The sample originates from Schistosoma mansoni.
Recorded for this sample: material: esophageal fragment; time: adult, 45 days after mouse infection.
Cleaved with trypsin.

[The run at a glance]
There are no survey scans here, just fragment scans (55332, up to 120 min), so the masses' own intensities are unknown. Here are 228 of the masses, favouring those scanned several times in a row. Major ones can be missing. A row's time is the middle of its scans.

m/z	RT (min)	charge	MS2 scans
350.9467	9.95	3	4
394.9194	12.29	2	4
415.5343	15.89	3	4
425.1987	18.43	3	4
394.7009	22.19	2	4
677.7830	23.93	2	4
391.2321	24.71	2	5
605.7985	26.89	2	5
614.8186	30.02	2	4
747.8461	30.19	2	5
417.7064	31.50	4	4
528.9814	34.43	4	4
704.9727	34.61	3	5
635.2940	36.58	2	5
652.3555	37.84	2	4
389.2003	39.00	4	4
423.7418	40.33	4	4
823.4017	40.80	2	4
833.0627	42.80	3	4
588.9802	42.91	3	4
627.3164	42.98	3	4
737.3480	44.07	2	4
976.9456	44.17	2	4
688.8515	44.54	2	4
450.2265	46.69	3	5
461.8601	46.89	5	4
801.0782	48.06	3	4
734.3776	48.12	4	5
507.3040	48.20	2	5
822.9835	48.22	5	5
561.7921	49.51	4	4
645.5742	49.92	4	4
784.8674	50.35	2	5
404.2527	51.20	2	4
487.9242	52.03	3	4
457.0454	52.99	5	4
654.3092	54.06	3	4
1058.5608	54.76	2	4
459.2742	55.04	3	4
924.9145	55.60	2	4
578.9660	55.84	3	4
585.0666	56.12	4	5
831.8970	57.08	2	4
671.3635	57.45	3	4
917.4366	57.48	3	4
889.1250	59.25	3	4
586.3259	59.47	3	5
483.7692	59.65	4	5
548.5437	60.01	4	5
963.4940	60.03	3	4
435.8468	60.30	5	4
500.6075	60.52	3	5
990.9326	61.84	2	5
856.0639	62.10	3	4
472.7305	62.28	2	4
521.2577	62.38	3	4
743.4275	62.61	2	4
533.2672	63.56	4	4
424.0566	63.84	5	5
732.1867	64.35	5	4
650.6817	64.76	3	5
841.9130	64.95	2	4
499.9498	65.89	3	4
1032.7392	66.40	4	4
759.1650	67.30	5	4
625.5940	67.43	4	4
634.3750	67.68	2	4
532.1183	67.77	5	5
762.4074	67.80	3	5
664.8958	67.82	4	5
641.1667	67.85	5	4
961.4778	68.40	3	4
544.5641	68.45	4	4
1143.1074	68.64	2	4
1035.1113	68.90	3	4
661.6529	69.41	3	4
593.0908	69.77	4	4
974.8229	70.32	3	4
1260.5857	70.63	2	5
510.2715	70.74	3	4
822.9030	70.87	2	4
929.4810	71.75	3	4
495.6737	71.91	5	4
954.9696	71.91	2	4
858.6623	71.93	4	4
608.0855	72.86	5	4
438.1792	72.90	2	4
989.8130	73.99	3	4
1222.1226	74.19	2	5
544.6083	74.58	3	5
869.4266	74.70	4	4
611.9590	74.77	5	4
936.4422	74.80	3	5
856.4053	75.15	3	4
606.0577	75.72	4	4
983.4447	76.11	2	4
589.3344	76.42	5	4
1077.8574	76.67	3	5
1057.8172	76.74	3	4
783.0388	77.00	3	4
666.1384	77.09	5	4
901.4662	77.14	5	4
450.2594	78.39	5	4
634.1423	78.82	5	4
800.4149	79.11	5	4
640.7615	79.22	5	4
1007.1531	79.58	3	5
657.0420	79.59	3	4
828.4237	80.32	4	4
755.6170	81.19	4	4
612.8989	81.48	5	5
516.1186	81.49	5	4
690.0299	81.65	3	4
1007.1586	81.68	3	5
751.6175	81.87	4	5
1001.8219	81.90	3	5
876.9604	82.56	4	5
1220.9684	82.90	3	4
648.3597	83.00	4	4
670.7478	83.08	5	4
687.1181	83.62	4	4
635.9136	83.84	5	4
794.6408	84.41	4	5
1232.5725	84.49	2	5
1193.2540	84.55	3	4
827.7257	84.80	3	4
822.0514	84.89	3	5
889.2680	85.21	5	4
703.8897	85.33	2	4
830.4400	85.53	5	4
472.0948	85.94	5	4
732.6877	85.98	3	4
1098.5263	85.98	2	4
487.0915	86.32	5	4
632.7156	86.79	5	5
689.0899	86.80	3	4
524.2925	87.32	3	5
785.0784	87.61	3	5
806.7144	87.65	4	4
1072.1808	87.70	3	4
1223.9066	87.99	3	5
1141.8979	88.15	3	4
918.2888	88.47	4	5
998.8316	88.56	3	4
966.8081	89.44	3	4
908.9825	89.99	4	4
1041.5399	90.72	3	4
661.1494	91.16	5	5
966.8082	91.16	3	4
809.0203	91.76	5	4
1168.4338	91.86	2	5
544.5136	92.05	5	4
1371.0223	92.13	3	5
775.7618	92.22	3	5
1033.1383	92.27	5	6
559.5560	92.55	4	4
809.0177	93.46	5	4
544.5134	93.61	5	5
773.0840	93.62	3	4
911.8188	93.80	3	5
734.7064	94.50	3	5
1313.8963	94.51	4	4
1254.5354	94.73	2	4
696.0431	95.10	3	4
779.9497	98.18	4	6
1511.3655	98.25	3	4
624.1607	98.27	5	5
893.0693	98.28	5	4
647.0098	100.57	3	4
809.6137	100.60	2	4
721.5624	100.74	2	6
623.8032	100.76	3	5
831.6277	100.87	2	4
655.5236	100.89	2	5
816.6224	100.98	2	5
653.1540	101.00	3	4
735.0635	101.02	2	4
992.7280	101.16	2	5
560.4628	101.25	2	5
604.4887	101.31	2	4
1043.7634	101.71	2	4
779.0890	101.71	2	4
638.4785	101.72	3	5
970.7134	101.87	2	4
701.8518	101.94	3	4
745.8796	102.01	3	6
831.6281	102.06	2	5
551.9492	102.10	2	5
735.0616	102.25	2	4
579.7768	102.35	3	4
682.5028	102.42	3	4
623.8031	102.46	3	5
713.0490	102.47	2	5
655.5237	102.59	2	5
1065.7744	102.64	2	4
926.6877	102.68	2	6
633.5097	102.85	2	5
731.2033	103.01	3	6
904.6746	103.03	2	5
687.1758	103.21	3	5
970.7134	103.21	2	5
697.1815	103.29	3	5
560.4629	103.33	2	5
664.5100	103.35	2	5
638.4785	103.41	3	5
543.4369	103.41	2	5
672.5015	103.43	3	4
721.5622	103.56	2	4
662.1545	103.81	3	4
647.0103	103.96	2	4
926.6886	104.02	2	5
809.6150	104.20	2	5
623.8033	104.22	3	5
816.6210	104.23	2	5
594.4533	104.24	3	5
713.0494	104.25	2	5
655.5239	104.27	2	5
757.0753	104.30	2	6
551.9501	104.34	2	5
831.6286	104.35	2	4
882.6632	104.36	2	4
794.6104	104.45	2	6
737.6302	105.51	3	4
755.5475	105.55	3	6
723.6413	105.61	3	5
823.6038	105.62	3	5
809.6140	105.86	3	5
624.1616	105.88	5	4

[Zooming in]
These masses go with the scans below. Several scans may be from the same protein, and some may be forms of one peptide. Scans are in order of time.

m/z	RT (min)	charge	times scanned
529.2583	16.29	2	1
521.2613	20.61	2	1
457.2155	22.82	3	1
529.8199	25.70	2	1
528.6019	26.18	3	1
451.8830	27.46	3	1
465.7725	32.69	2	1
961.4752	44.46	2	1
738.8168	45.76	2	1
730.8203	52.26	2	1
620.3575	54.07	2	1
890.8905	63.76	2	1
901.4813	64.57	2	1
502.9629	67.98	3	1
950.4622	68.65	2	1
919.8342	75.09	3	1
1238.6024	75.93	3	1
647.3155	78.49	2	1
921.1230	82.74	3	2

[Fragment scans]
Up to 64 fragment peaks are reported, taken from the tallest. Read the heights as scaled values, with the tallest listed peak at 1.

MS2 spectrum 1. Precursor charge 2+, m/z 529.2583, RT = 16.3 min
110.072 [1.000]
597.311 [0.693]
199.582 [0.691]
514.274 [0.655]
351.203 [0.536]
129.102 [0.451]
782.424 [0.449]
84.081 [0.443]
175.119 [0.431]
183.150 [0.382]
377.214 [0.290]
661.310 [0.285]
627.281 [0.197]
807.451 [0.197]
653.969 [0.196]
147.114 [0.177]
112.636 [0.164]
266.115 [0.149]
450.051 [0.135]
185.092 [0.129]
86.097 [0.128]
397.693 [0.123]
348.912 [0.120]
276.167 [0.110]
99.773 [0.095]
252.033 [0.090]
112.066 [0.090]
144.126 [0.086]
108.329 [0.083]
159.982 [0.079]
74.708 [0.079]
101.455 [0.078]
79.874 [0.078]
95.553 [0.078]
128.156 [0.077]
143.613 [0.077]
Peak annotations:
mz,ion
175.119,y1 +R
276.167,y2 +T
377.214,y3 +T
514.274,y4 +H
661.310,y5 +M(ox)
597.311,y5-CH4SO
807.451,y7-CH4SO
266.115,b3-H2O
86.097,L/I immonium
110.072,H immonium
Interpretation: EGPIM(ox)HTTR
Confidence in the match: confident, 99%
Source protein: Adenylyl cyclase-associated protein (G4LVI8)

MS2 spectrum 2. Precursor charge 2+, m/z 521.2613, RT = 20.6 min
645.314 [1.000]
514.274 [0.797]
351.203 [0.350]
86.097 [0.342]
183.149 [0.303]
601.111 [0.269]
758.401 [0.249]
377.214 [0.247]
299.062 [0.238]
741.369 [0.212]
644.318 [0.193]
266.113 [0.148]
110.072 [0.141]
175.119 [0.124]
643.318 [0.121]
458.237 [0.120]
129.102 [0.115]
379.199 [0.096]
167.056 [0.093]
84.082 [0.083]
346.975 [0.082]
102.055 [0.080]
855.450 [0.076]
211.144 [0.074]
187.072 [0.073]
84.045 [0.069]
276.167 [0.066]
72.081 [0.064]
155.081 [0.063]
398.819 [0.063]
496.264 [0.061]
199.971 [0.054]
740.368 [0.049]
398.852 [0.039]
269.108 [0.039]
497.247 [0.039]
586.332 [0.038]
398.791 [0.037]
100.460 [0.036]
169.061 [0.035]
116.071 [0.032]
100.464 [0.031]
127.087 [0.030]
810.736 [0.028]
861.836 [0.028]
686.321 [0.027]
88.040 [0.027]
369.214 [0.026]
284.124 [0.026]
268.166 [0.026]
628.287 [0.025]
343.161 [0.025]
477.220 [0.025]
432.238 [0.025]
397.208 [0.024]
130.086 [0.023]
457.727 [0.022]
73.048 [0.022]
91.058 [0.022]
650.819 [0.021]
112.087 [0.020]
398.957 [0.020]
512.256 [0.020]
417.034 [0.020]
Relative to scan 1, this peptide measures about 15.99 Da lighter. Recurring here: that scan's y1, y2, y3 and y4. Moved by the same mass: that scan's y5 to 645.314.
Peak annotations:
mz,ion
175.119,y1 +R
276.167,y2 +T
377.214,y3 +T
514.274,y4 +H
645.314,y5 +M
758.401,y6 +I
855.450,y7 +P
187.072,b2 +EG
284.124,b3 +P
397.208,b4 +I
496.264,y4-H2O
497.247,y4-NH3
628.287,y5-NH3
741.369,y6-NH3
169.061,b2-H2O
266.113,b3-H2O
379.199,b4-H2O
102.055,a1
369.214,a4
512.256,precursor-H2O++
127.087,internal GP-CO
155.081,internal GP
183.149,internal PI-CO
211.144,internal PI
268.166,internal GPI
269.108,internal MH
84.045,E-H2O immonium
86.097,L/I immonium
110.072,H immonium
112.087,R-NH3 immonium
Interpretation: EGPIMHTTR
Confidence in the match: confident, 99%
Source protein: Adenylyl cyclase-associated protein (G4LVI8)

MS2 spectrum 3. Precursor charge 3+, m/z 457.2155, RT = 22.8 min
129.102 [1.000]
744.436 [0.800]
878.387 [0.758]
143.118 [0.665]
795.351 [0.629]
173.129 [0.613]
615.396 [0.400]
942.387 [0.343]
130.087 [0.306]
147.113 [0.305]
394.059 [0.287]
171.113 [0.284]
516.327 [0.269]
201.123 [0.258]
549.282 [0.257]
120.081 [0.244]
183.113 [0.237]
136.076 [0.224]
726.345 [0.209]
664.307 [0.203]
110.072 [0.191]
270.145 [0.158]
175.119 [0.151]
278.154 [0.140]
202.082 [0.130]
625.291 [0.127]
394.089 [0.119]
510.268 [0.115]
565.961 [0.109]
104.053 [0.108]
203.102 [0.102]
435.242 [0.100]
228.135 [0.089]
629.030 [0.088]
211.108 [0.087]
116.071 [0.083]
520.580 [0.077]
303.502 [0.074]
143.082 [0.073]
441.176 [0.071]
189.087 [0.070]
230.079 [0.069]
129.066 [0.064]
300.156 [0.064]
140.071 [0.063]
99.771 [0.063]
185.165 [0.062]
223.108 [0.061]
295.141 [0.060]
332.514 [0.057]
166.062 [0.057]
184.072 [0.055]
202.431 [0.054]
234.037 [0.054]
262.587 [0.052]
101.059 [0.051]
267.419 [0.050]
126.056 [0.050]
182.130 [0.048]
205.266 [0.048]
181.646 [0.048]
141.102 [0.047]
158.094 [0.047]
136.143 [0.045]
Peak annotations:
mz,ion
147.113,y1 +K
435.242,y3 +C(cam)K
549.282,y4 +N
664.307,y5 +D
795.351,y6 +M
942.387,y7 +M(ox)
228.135,b2 +IN
129.102,y1-H2O
130.087,y1-NH3
878.387,y7-CH4SO
211.108,b2-NH3
104.053,M immonium
Interpretation: INSIM(ox)MDNC(cam)KK
Confidence in the match: confident, 98%
Source protein: Adenylyl cyclase-associated protein (G4LVI8)

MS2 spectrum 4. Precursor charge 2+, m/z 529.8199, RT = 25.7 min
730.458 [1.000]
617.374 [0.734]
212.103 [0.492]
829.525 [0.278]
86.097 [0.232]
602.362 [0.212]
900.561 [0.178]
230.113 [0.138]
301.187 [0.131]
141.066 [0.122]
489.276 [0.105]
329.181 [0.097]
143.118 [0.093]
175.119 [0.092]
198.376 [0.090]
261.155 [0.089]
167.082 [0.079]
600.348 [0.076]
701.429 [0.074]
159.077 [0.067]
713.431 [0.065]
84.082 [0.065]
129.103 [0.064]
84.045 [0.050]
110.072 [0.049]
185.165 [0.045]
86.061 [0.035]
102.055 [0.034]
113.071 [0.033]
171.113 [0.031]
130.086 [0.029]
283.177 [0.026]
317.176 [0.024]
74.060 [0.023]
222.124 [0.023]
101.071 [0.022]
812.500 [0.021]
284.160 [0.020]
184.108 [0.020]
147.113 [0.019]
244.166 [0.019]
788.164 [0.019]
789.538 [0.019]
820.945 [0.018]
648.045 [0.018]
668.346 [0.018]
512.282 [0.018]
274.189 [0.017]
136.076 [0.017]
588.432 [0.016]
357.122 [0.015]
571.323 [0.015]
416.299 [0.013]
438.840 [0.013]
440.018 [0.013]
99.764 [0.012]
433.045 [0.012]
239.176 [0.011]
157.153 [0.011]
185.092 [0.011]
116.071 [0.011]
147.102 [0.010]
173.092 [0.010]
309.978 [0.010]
Peak annotations:
mz,ion
147.113,y1 +K
416.299,y3 +LR
617.374,y5 +SN
730.458,y6 +I
829.525,y7 +V
900.561,y8 +A
159.077,b2 +GT
230.113,b3 +A
329.181,b4 +V
129.103,y1-H2O
130.086,y1-NH3
600.348,y5-NH3
713.431,y6-NH3
812.500,y7-NH3
141.066,b2-H2O
212.103,b3-H2O
301.187,a4
143.118,internal AV-CO
171.113,internal AV
173.092,internal TA
74.060,T immonium
84.082,K-NH3 immonium
86.097,L/I immonium
Interpretation: GTAVISNLRK
Confidence in the match: confident, 99%
Source protein: Adenylyl cyclase-associated protein (G4LVI8)

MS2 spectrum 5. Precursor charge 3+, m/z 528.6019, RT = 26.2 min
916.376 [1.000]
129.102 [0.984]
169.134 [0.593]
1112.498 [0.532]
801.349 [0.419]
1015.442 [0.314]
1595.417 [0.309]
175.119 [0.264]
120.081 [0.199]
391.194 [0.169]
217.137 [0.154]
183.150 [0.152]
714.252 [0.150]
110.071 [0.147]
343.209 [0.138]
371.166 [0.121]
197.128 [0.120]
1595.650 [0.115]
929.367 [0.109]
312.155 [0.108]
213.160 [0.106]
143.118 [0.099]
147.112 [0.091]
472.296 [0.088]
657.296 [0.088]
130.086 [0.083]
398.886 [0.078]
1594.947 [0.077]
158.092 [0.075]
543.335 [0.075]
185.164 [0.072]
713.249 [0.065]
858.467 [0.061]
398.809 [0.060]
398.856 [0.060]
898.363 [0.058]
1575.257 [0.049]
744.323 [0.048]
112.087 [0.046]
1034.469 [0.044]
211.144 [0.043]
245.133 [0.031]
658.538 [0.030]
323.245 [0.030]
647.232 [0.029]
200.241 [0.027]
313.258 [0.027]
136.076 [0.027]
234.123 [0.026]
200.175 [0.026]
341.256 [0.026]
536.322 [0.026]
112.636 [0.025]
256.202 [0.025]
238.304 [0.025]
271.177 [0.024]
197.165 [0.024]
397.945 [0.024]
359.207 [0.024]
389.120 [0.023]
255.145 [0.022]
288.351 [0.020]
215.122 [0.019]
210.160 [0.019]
Peak annotations:
mz,ion
175.119,y1 +R
391.194,y3 +SE
657.296,y5 +EH
744.323,y6 +S
801.349,y7 +G
916.376,y8 +D
1015.442,y9 +V
1112.498,y10 +P
341.256,b3 +KVL
472.296,b4 +M
158.092,y1-NH3
898.363,y8-H2O
210.160,b2-H2O
211.144,b2-NH3
323.245,b3-H2O
200.175,a2
313.258,a3
169.134,internal PV-CO
185.164,internal VL-CO
197.128,internal PV
213.160,internal VL
217.137,internal LM-CO
245.133,internal LM
312.155,internal PVD
110.071,H immonium
112.087,R-NH3 immonium
Interpretation: KVLMPVDGSEHSER
Confidence in the match: confident, 99%
Source protein: Universal stress protein G, putative (G4LZI3)

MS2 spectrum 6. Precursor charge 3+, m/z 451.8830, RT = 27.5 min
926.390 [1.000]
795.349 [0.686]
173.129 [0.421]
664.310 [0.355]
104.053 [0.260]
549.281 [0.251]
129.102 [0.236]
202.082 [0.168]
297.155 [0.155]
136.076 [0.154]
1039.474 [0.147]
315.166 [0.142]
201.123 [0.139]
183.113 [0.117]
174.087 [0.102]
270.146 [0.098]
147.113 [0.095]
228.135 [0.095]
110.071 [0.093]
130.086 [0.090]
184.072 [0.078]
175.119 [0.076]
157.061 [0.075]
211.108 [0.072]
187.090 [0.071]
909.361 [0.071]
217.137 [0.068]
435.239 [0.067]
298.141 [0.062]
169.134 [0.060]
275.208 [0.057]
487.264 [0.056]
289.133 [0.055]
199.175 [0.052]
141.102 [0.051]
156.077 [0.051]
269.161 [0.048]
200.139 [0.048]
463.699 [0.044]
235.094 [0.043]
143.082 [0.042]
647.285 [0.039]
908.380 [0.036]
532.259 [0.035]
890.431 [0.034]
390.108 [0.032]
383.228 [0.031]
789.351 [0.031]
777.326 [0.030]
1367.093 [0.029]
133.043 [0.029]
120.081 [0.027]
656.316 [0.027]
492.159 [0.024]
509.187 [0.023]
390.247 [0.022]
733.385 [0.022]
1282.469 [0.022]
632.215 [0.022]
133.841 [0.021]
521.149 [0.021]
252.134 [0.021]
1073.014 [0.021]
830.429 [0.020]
Compared with scan 3, this peptide measures about 16.00 Da lighter. Shared peaks include that scan's b2, y1, y3, y4, y5 and y6. Shifted by that mass: scan 3's y7 to 926.390.
Peak annotations:
mz,ion
147.113,y1 +K
275.208,y2 +K
435.239,y3 +C(cam)
549.281,y4 +N
664.310,y5 +D
795.349,y6 +M
926.390,y7 +M
463.699,y7++
1039.474,y8 +I
228.135,b2 +IN
315.166,b3 +S
129.102,y1-H2O
130.086,y1-NH3
532.259,y4-NH3
647.285,y5-NH3
908.380,y7-H2O
909.361,y7-NH3
211.108,b2-NH3
297.155,b3-H2O
298.141,b3-NH3
200.139,a2
173.129,internal SI-CO
174.087,internal NS-CO
183.113,internal SI-H2O
184.072,internal NS-H2O
201.123,internal SI
202.082,internal NS
289.133,internal C(cam)K
390.108,internal DNC(cam)
492.159,internal MMDN
521.149,internal MDNC(cam)
104.053,M immonium
133.043,C(cam) immonium
Interpretation: INSIMMDNC(cam)KK
Confidence in the match: confident, 99%
Source protein: Adenylyl cyclase-associated protein (G4LVI8)

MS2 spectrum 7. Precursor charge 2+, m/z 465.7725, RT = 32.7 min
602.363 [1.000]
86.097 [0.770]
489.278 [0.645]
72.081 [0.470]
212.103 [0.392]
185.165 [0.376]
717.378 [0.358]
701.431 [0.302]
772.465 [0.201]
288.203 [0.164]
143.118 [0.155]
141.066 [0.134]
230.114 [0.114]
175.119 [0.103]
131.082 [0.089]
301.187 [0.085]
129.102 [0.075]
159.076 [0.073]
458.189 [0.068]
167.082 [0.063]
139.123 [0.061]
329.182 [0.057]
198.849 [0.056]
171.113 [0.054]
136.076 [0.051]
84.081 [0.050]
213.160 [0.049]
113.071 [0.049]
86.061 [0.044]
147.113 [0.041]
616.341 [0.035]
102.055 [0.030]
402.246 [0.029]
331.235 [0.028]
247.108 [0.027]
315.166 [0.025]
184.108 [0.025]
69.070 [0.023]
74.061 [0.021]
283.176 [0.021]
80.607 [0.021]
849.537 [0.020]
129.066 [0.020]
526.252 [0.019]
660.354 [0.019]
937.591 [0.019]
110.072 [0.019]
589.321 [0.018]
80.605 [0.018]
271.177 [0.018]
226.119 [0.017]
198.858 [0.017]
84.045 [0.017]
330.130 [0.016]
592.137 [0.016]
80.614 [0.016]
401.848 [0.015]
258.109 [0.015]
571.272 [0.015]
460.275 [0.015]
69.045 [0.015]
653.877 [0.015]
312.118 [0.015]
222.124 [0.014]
Compared with scan 4, the neutral mass is about 128.09 Da lighter. Shared peaks include that scan's b2, b3 and b4. Shifted by that mass: that scan's y3 to 288.203 (y2 here), y5 to 489.278 (y4 here), y6 to 602.363 (y5 here), y7 to 701.431 (y6 here), y8 to 772.465 (y7 here).
Peak annotations:
mz,ion
175.119,y1 +R
288.203,y2 +L
402.246,y3 +N
489.278,y4 +S
602.363,y5 +I
701.431,y6 +V
772.465,y7 +A
159.076,b2 +GT
230.114,b3 +A
329.182,b4 +V
271.177,y2-NH3
141.066,b2-H2O
212.103,b3-H2O
131.082,a2
301.187,a4
143.118,internal AV-CO
171.113,internal AV
185.165,internal VI-CO
213.160,internal VI
315.166,internal ISN
72.081,V immonium
74.061,T immonium
86.097,L/I immonium
Interpretation: GTAVISNLR
Confidence in the match: confident, 99%
Source protein: Adenylyl cyclase-associated protein (G4LVI8)

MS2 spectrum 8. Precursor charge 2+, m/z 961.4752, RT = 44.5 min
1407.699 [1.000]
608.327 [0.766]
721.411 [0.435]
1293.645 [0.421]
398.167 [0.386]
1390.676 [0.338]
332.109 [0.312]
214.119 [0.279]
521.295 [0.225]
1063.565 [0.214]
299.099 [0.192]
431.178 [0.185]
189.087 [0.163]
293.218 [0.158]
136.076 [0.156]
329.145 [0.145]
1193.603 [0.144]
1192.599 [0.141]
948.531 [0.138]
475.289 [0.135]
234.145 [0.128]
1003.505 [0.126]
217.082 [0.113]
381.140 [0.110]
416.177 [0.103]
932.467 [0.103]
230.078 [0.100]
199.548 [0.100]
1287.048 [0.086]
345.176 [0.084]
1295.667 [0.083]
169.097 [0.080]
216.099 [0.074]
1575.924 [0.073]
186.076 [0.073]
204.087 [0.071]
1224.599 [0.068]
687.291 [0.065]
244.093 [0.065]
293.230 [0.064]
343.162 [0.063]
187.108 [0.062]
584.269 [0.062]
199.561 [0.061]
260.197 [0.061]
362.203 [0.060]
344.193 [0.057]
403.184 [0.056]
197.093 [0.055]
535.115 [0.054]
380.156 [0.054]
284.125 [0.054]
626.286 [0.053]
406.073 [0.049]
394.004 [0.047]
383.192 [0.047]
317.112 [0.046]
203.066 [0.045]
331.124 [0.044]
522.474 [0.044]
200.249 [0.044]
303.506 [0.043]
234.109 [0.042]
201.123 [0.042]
Peak annotations:
mz,ion
260.197,y2 +IK
521.295,y5 +SSS
608.327,y6 +S
721.411,y7 +I
948.531,y9 +NI
1063.565,y10 +D
1192.599,y11 +E
1293.645,y12 +T
1407.699,y13 +N
214.119,b2 +VN
329.145,b3 +D
416.177,b4 +S
1390.676,y13-NH3
197.093,b2-NH3
398.167,b4-H2O
169.097,internal SV-H2O
187.108,internal SV
201.123,internal IS
203.066,internal DS
216.099,internal NT
230.078,internal ND
299.099,internal NDS-H2O
317.112,internal NDS
343.162,internal DNI
1193.603,y11 isotope
Interpretation: VNDSVNTEDNIISSSSIK
Confidence in the match: confident, 99%
Source protein: Similar to Serine-rich adhesin for platelets (A0A3Q0KQ10)

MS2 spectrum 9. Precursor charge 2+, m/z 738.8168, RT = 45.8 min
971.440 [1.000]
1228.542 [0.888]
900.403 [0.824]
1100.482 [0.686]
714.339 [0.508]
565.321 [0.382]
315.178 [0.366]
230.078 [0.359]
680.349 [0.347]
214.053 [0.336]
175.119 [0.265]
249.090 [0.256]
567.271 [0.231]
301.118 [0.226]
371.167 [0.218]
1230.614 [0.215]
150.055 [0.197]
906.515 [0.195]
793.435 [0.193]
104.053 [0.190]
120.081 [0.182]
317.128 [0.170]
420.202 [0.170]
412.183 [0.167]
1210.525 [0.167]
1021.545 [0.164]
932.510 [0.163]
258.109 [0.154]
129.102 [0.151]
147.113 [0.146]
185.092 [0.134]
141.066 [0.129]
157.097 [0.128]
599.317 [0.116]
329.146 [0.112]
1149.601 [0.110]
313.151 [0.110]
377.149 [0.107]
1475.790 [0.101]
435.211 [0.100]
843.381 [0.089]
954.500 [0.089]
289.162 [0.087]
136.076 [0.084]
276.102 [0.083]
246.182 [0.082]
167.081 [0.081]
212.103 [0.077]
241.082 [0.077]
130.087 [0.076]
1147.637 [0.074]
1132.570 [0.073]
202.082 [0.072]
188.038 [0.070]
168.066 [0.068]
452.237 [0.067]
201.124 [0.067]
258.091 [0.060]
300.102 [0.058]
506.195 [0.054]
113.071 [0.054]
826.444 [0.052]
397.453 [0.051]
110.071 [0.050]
Peak annotations:
mz,ion
175.119,y1 +R
289.162,y2 +N
420.202,y3 +M
567.271,y4 +F
714.339,y5 +F
843.381,y6 +E
900.403,y7 +G
971.440,y8 +A
1100.482,y9 +E
1228.542,y10 +Q
249.090,b2 +TM(ox)
377.149,b3 +Q
506.195,b4 +E
1210.525,y10-H2O
185.092,b2-CH4SO
313.151,b3-CH4SO
258.109,internal QE
276.102,internal M(ox)Q
329.146,internal QEA
104.053,M immonium
120.081,F immonium
Interpretation: TM(ox)QEAGEFFMNR
Confidence in the match: confident, 99%
Source protein: Adenylyl cyclase-associated protein (G4LVI8)

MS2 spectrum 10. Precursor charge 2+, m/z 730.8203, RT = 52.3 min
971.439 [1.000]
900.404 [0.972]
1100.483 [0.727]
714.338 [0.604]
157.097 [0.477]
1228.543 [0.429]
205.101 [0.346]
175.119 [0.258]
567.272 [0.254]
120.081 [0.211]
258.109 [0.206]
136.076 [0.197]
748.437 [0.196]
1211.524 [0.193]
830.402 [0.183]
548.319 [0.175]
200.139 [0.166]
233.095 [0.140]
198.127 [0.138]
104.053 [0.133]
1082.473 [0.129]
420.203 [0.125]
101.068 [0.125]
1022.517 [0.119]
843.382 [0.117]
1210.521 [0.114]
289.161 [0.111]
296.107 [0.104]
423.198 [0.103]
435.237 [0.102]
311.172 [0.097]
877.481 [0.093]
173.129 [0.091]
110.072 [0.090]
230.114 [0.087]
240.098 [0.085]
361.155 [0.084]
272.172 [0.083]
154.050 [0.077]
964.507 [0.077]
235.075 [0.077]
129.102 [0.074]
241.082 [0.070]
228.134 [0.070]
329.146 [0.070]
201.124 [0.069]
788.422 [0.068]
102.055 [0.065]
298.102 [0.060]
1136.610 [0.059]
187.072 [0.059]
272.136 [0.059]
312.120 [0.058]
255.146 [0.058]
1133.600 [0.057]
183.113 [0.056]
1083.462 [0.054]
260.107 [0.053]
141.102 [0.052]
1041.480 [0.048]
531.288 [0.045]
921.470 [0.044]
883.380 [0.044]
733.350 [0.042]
Against scan 9, this peptide measures about 15.99 Da lighter. Shared peaks include scan 9's y3, y4, y5, y6, y7, y8, y9 and y10. Moved by the same mass: that scan's b2 to 233.095, b3 to 361.155.
Peak annotations:
mz,ion
175.119,y1 +R
289.161,y2 +N
420.203,y3 +M
567.272,y4 +F
714.338,y5 +F
843.382,y6 +E
900.404,y7 +G
971.439,y8 +A
1100.483,y9 +E
1228.543,y10 +Q
233.095,b2 +TM
361.155,b3 +Q
272.136,y2-NH3
883.380,y7-NH3
1082.473,y9-H2O
1083.462,y9-NH3
1210.521,y10-H2O
1211.524,y10-NH3
205.101,a2
187.072,internal GE
230.114,internal QE-CO
240.098,internal QE-H2O
258.109,internal QE
260.107,internal MQ
329.146,internal QEA
102.055,E immonium
104.053,M immonium
120.081,F immonium
Interpretation: TMQEAGEFFMNR
Confidence in the match: confident, 99%
Source protein: Adenylyl cyclase-associated protein (G4LVI8)

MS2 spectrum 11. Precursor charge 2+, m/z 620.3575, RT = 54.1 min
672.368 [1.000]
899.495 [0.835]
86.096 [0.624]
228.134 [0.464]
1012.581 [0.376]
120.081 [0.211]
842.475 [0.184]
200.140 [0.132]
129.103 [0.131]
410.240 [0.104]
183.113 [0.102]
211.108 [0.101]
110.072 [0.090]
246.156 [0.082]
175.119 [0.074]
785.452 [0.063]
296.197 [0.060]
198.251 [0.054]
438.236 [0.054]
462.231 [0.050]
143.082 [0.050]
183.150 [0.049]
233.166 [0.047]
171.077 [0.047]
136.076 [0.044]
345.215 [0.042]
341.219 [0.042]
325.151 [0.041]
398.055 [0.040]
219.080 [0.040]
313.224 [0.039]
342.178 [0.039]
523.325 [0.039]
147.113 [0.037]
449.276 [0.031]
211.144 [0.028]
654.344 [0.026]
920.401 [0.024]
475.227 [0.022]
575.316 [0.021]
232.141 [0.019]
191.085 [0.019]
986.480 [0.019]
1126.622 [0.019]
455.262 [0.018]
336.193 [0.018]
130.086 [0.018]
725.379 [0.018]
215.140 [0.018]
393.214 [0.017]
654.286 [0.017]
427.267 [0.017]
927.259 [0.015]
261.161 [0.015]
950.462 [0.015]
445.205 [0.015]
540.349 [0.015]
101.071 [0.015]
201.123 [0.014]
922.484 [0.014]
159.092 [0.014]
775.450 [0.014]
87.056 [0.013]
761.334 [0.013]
Peak annotations:
mz,ion
175.119,y1 +R
246.156,y2 +A
462.231,y4 +SE
575.316,y5 +I
672.368,y6 +P
785.452,y7 +L
842.475,y8 +G
899.495,y9 +G
1012.581,y10 +L
1126.622,y11 +N
228.134,b2 +LN
341.219,b3 +L
455.262,b5 +GG
445.205,y4-NH3
211.108,b2-NH3
438.236,b5-NH3
200.140,a2
313.224,a3
427.267,a5
183.113,internal IS-H2O
183.150,internal LP-CO
201.123,internal IS
211.144,internal LP
342.178,internal NLGG
86.096,L/I immonium
87.056,N immonium
Interpretation: LNLGGLPISEAR
Confidence in the match: confident, 99%
Source protein: Ig-like domain-containing protein (A0A3Q0KEC7)

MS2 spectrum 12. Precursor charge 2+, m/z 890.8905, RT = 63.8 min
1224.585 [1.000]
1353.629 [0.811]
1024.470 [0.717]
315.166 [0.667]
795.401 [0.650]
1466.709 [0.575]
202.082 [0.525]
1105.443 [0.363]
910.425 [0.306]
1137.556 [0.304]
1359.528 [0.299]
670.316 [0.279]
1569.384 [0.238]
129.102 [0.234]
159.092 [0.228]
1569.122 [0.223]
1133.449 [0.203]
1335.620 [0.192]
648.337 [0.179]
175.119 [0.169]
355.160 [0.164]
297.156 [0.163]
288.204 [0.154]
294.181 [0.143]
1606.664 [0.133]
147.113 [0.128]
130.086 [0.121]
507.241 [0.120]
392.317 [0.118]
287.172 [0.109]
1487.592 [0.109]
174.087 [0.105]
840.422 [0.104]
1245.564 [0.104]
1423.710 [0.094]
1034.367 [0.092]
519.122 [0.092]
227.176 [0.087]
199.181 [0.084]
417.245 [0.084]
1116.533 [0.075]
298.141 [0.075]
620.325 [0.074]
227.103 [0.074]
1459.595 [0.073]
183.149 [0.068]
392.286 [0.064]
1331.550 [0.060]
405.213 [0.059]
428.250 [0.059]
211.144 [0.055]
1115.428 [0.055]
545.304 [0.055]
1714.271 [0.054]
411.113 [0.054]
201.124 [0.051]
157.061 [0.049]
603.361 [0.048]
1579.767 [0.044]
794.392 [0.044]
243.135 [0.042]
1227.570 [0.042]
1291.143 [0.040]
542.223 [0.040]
Peak annotations: no assignments
Interpretation: unknown

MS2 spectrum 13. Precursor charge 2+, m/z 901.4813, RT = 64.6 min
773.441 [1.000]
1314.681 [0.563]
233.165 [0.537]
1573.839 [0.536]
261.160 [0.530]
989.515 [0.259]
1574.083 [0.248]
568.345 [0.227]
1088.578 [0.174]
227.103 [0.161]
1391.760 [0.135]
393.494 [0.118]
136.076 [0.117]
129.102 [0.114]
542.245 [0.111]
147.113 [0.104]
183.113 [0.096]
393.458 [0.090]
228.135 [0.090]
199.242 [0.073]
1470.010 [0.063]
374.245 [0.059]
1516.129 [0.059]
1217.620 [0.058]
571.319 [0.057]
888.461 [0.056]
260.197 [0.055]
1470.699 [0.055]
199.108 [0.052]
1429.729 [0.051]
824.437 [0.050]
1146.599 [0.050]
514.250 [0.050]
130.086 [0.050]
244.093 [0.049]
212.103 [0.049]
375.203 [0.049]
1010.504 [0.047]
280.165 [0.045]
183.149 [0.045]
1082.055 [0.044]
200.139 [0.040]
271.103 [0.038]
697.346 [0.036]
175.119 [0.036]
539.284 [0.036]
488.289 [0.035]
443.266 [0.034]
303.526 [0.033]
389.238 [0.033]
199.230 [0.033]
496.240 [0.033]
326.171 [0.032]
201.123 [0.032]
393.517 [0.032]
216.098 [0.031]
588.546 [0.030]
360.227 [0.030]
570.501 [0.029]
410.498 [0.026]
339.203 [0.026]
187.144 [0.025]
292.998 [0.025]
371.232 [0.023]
Peak annotations:
mz,ion
147.113,y1 +K
260.197,y2 +L
389.238,y3 +E
773.441,y7
888.461,y8 +D
989.515,y9 +T
1088.578,y10 +V
1217.620,y11 +E
1314.681,y12 +P
261.160,b2 +LF
374.245,b3 +L
488.289,b4 +N
129.102,y1-H2O
130.086,y1-NH3
371.232,y3-H2O
233.165,a2
183.113,internal VT-H2O
199.108,internal PE-CO
200.139,internal LN-CO
201.123,internal VT
212.103,internal NP
227.103,internal PE
228.135,internal LN
326.171,internal PEV
375.203,internal FLN
514.250,internal PSSIE
542.245,internal PEVTD
Interpretation: LFLNPEVTDPSSIELK
Confidence in the match: confident, 99%
Source protein: Flap endonuclease 1 (A0A5K4F9K2)

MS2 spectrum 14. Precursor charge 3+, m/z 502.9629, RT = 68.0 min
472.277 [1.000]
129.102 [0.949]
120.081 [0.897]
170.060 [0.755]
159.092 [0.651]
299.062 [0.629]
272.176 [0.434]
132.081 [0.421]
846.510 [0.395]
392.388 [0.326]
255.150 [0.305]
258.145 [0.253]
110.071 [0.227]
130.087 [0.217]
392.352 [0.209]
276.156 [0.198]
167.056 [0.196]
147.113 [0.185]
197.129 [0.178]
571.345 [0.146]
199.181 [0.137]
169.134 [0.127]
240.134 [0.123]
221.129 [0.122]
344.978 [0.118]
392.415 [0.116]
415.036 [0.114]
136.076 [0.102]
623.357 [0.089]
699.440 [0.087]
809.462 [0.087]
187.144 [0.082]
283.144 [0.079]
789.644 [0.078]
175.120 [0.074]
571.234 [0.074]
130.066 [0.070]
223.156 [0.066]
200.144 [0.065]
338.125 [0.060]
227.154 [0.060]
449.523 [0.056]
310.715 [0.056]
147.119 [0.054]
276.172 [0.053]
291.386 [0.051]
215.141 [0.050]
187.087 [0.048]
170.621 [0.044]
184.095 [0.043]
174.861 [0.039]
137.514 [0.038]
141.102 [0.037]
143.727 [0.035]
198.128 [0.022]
Peak annotations:
mz,ion
147.113,y1 +K
276.156,y2 +E
472.277,y4 +PV
571.345,y5 +V
699.440,y6 +K
846.510,y7 +F
129.102,y1-H2O
130.087,y1-NH3
258.145,y2-H2O
272.176,a2
169.134,internal VP-CO
187.144,internal IT-CO
197.129,internal VP
215.141,internal IT
276.172,internal FK
120.081,F immonium
159.092,W immonium
Interpretation: WIITFFKVPVEK
Confidence in the match: confident, 99%
Source protein: Protein farnesyltransferase/geranylgeranyltransferase type-1 subunit alpha (A0A5K4F241)

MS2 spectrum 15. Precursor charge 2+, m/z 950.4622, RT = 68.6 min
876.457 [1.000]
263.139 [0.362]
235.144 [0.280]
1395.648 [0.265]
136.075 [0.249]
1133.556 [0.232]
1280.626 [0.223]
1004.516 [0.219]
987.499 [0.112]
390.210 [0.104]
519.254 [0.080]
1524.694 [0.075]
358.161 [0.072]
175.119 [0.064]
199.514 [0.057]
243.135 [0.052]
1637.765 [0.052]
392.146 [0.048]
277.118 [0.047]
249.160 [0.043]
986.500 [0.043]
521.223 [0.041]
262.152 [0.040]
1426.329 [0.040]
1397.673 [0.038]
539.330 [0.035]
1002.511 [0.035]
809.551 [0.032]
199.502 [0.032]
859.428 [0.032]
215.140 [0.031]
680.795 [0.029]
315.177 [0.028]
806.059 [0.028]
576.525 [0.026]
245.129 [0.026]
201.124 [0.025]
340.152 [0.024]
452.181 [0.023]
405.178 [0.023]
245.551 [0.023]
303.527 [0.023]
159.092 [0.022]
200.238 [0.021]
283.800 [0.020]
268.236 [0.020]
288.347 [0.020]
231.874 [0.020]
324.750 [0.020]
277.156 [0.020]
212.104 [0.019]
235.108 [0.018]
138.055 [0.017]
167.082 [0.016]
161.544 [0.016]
Peak annotations:
mz,ion
175.119,y1 +R
262.152,y2 +S
390.210,y3 +Q
519.254,y4 +E
876.457,y7 +PFL
1004.516,y8 +Q
1133.556,y9 +E
1280.626,y10 +F
1395.648,y11 +D
1524.694,y12 +E
1637.765,y13 +L
263.139,b2 +VY
859.428,y7-NH3
986.500,y8-H2O
987.499,y8-NH3
245.129,b2-H2O
235.144,a2
215.140,internal LE-CO
243.135,internal LE
249.160,internal YL-CO
277.118,internal FE
277.156,internal YL
340.152,internal LED-H2O
358.161,internal LED
392.146,internal EDF
405.178,internal FEQ
521.223,internal YLED
136.075,Y immonium
Interpretation: VYLEDFEQPFLEQSR
Confidence in the match: confident, 99%
Source protein: Putative cullin (G4VPI9)

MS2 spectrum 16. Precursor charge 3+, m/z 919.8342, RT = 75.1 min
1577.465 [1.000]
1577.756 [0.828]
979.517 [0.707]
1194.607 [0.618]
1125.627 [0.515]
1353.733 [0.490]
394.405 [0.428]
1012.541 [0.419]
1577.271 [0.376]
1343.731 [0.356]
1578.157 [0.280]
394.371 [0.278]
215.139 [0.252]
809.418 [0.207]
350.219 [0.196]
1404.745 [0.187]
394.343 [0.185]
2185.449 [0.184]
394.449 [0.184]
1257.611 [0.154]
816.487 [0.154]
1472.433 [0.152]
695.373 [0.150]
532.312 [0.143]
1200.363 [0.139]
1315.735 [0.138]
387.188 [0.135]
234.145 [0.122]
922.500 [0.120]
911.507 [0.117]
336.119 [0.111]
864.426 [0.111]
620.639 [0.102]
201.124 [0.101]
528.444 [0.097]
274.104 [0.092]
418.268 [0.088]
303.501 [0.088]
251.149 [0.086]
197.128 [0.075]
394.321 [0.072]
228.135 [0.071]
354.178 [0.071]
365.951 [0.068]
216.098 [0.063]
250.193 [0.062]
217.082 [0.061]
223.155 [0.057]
Peak annotations:
mz,ion
234.145,y2 +SK
418.268,y4 +LA
532.312,y5 +N
695.373,y6 +Y
809.418,y7 +N
922.500,y8 +L
979.517,y9 +G
1194.607,y11 +SQ
1404.745,y13 +PL
215.139,b2 +IT
387.188,b4 +DG
1012.541,b9
1125.627,b10 +I
1353.733,b12 +VE
201.124,y4-NH3++
197.128,b2-H2O
216.098,internal SQ
217.082,internal TD
223.155,internal HI-CO
228.135,internal LN
251.149,internal HI
274.104,internal TDG
350.219,internal LVH
Interpretation: ITDGLYLVHIVEPLSQGLNYNLASK
Confidence in the match: confident, 99%
Source protein: Universal stress protein G, putative (G4LZI3)

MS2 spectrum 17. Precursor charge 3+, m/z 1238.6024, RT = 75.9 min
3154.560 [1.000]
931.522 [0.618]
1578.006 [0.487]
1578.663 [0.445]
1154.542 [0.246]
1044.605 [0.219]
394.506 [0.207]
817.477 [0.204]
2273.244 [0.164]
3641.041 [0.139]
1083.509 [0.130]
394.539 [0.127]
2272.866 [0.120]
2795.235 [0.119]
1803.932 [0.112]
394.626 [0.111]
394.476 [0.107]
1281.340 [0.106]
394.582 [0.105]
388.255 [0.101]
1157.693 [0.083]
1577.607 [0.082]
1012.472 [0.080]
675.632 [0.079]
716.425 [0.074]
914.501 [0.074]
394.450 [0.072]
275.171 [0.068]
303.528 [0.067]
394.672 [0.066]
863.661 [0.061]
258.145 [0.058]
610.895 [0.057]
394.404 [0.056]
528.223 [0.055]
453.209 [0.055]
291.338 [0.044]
Peak annotations:
mz,ion
275.171,y2 +QK
388.255,y3 +L
716.425,y6 +NTL
817.477,y7 +T
931.522,y8 +N
1044.605,y9 +I
1157.693,y10 +I
1012.472,b9
1083.509,b10 +A
1154.542,b11 +A
258.145,y2-NH3
914.501,y8-NH3
Interpretation: LPWANSDVEAAWENVDNSSDANGNIINTNTLLQK
Confidence in the match: probable, 90%
Source protein: Anamorsin homolog (Smp_207000, C4PYP8)

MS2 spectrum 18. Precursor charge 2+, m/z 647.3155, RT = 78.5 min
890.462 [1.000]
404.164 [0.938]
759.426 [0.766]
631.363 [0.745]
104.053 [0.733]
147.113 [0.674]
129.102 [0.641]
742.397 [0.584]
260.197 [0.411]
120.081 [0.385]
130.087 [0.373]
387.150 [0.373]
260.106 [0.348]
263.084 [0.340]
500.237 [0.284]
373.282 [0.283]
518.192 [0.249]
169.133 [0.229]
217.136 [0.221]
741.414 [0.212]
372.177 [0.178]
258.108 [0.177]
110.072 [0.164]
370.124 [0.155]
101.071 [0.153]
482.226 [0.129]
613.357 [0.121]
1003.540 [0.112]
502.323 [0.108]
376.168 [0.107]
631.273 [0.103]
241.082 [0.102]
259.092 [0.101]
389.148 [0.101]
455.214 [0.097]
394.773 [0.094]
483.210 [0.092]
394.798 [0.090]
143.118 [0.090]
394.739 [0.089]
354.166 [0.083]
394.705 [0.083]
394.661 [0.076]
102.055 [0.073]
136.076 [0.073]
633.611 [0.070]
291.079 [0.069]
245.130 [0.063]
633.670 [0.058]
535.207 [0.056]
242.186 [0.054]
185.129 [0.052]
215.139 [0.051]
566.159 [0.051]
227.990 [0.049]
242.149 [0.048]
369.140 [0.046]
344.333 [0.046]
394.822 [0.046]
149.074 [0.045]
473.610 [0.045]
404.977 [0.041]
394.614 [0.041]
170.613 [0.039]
Peak annotations:
mz,ion
147.113,y1 +K
260.197,y2 +I
373.282,y3 +I
502.323,y4 +E
631.363,y5 +E
759.426,y6 +Q
890.462,y7 +M
1003.540,y8 +L
291.079,b2 +C(pyrocam)F
404.164,b3 +L
535.207,b4 +M
129.102,y1-H2O
130.087,y1-NH3
242.186,y2-H2O
613.357,y5-H2O
741.414,y6-H2O
742.397,y6-NH3
263.084,a2
376.168,a3
217.136,internal LM-CO
241.082,internal EE-H2O
245.130,internal LM
258.108,internal QE
259.092,internal EE
260.106,internal MQ
354.166,internal EEI-H2O
369.140,internal QEE-H2O
372.177,internal EEI
387.150,internal QEE
389.148,internal MQE
500.237,internal QEEI
518.192,internal MQEE
101.071,Q immonium
102.055,E immonium
104.053,M immonium
120.081,F immonium
Interpretation: C(pyrocam)FLMQEEIIK
Confidence in the match: likely, 75%
Source protein: Adenylyl cyclase-associated protein (G4LVI8), if the peptide is right

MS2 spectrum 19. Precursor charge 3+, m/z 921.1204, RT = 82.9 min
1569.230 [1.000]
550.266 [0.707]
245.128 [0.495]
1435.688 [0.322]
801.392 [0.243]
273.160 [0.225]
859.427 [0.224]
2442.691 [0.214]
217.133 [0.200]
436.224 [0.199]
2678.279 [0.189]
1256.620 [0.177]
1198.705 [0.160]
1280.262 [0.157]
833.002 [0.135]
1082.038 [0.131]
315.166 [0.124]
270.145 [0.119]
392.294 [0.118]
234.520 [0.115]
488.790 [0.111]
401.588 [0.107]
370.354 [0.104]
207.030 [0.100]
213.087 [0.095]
Peak annotations: no assignments
Interpretation: no confident match

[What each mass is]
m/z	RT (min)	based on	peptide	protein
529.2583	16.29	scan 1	EGPIM(ox)HTTR	Adenylyl cyclase-associated protein (G4LVI8)
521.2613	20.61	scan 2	EGPIMHTTR	Adenylyl cyclase-associated protein (G4LVI8)
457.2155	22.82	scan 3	INSIM(ox)MDNC(cam)KK	Adenylyl cyclase-associated protein (G4LVI8)
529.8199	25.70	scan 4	GTAVISNLRK	Adenylyl cyclase-associated protein (G4LVI8)
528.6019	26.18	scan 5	KVLMPVDGSEHSER	Universal stress protein G, putative (G4LZI3)
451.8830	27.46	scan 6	INSIMMDNC(cam)KK	Adenylyl cyclase-associated protein (G4LVI8)
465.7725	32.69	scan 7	GTAVISNLR	Adenylyl cyclase-associated protein (G4LVI8)
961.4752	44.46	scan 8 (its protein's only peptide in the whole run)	VNDSVNTEDNIISSSSIK	Similar to Serine-rich adhesin for platelets (A0A3Q0KQ10) (rests on one peptide)
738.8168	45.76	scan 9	TM(ox)QEAGEFFMNR	Adenylyl cyclase-associated protein (G4LVI8)
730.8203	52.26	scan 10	TMQEAGEFFMNR	Adenylyl cyclase-associated protein (G4LVI8)
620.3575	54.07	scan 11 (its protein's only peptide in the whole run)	LNLGGLPISEAR	Ig-like domain-containing protein (A0A3Q0KEC7) (rests on one peptide)
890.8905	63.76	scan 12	unknown	-
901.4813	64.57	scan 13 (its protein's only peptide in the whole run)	LFLNPEVTDPSSIELK	Flap endonuclease 1 (A0A5K4F9K2) (rests on one peptide)
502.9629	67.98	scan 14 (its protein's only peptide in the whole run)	WIITFFKVPVEK	Protein farnesyltransferase/geranylgeranyltransferase type-1 subunit alpha (A0A5K4F241) (rests on one peptide)
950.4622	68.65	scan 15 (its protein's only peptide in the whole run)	VYLEDFEQPFLEQSR	Putative cullin (G4VPI9) (rests on one peptide)
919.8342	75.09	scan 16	ITDGLYLVHIVEPLSQGLNYNLASK	Universal stress protein G, putative (G4LZI3)
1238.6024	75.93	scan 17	LPWANSDVEAAWENVDNSSDANGNIINTNTLLQK	Smp_207000
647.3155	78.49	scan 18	C(pyrocam)FLMQEEIIK (uncertain)	Adenylyl cyclase-associated protein (G4LVI8), if the peptide is right
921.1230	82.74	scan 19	unknown	-

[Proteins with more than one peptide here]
- Scans 1, 2, 3, 4, 6, 7, 9 and 10: 5 peptides of Adenylyl cyclase-associated protein (G4LVI8). These scans cover residues 156-167, 268-277, 292-300 and 371-381 of its 478 residues. Scan 18 may belong here too.
- Scans 5 and 16: 2 peptides of Universal stress protein G, putative (G4LZI3). These scans cover residues 30-43 and 55-79 of its 184 residues.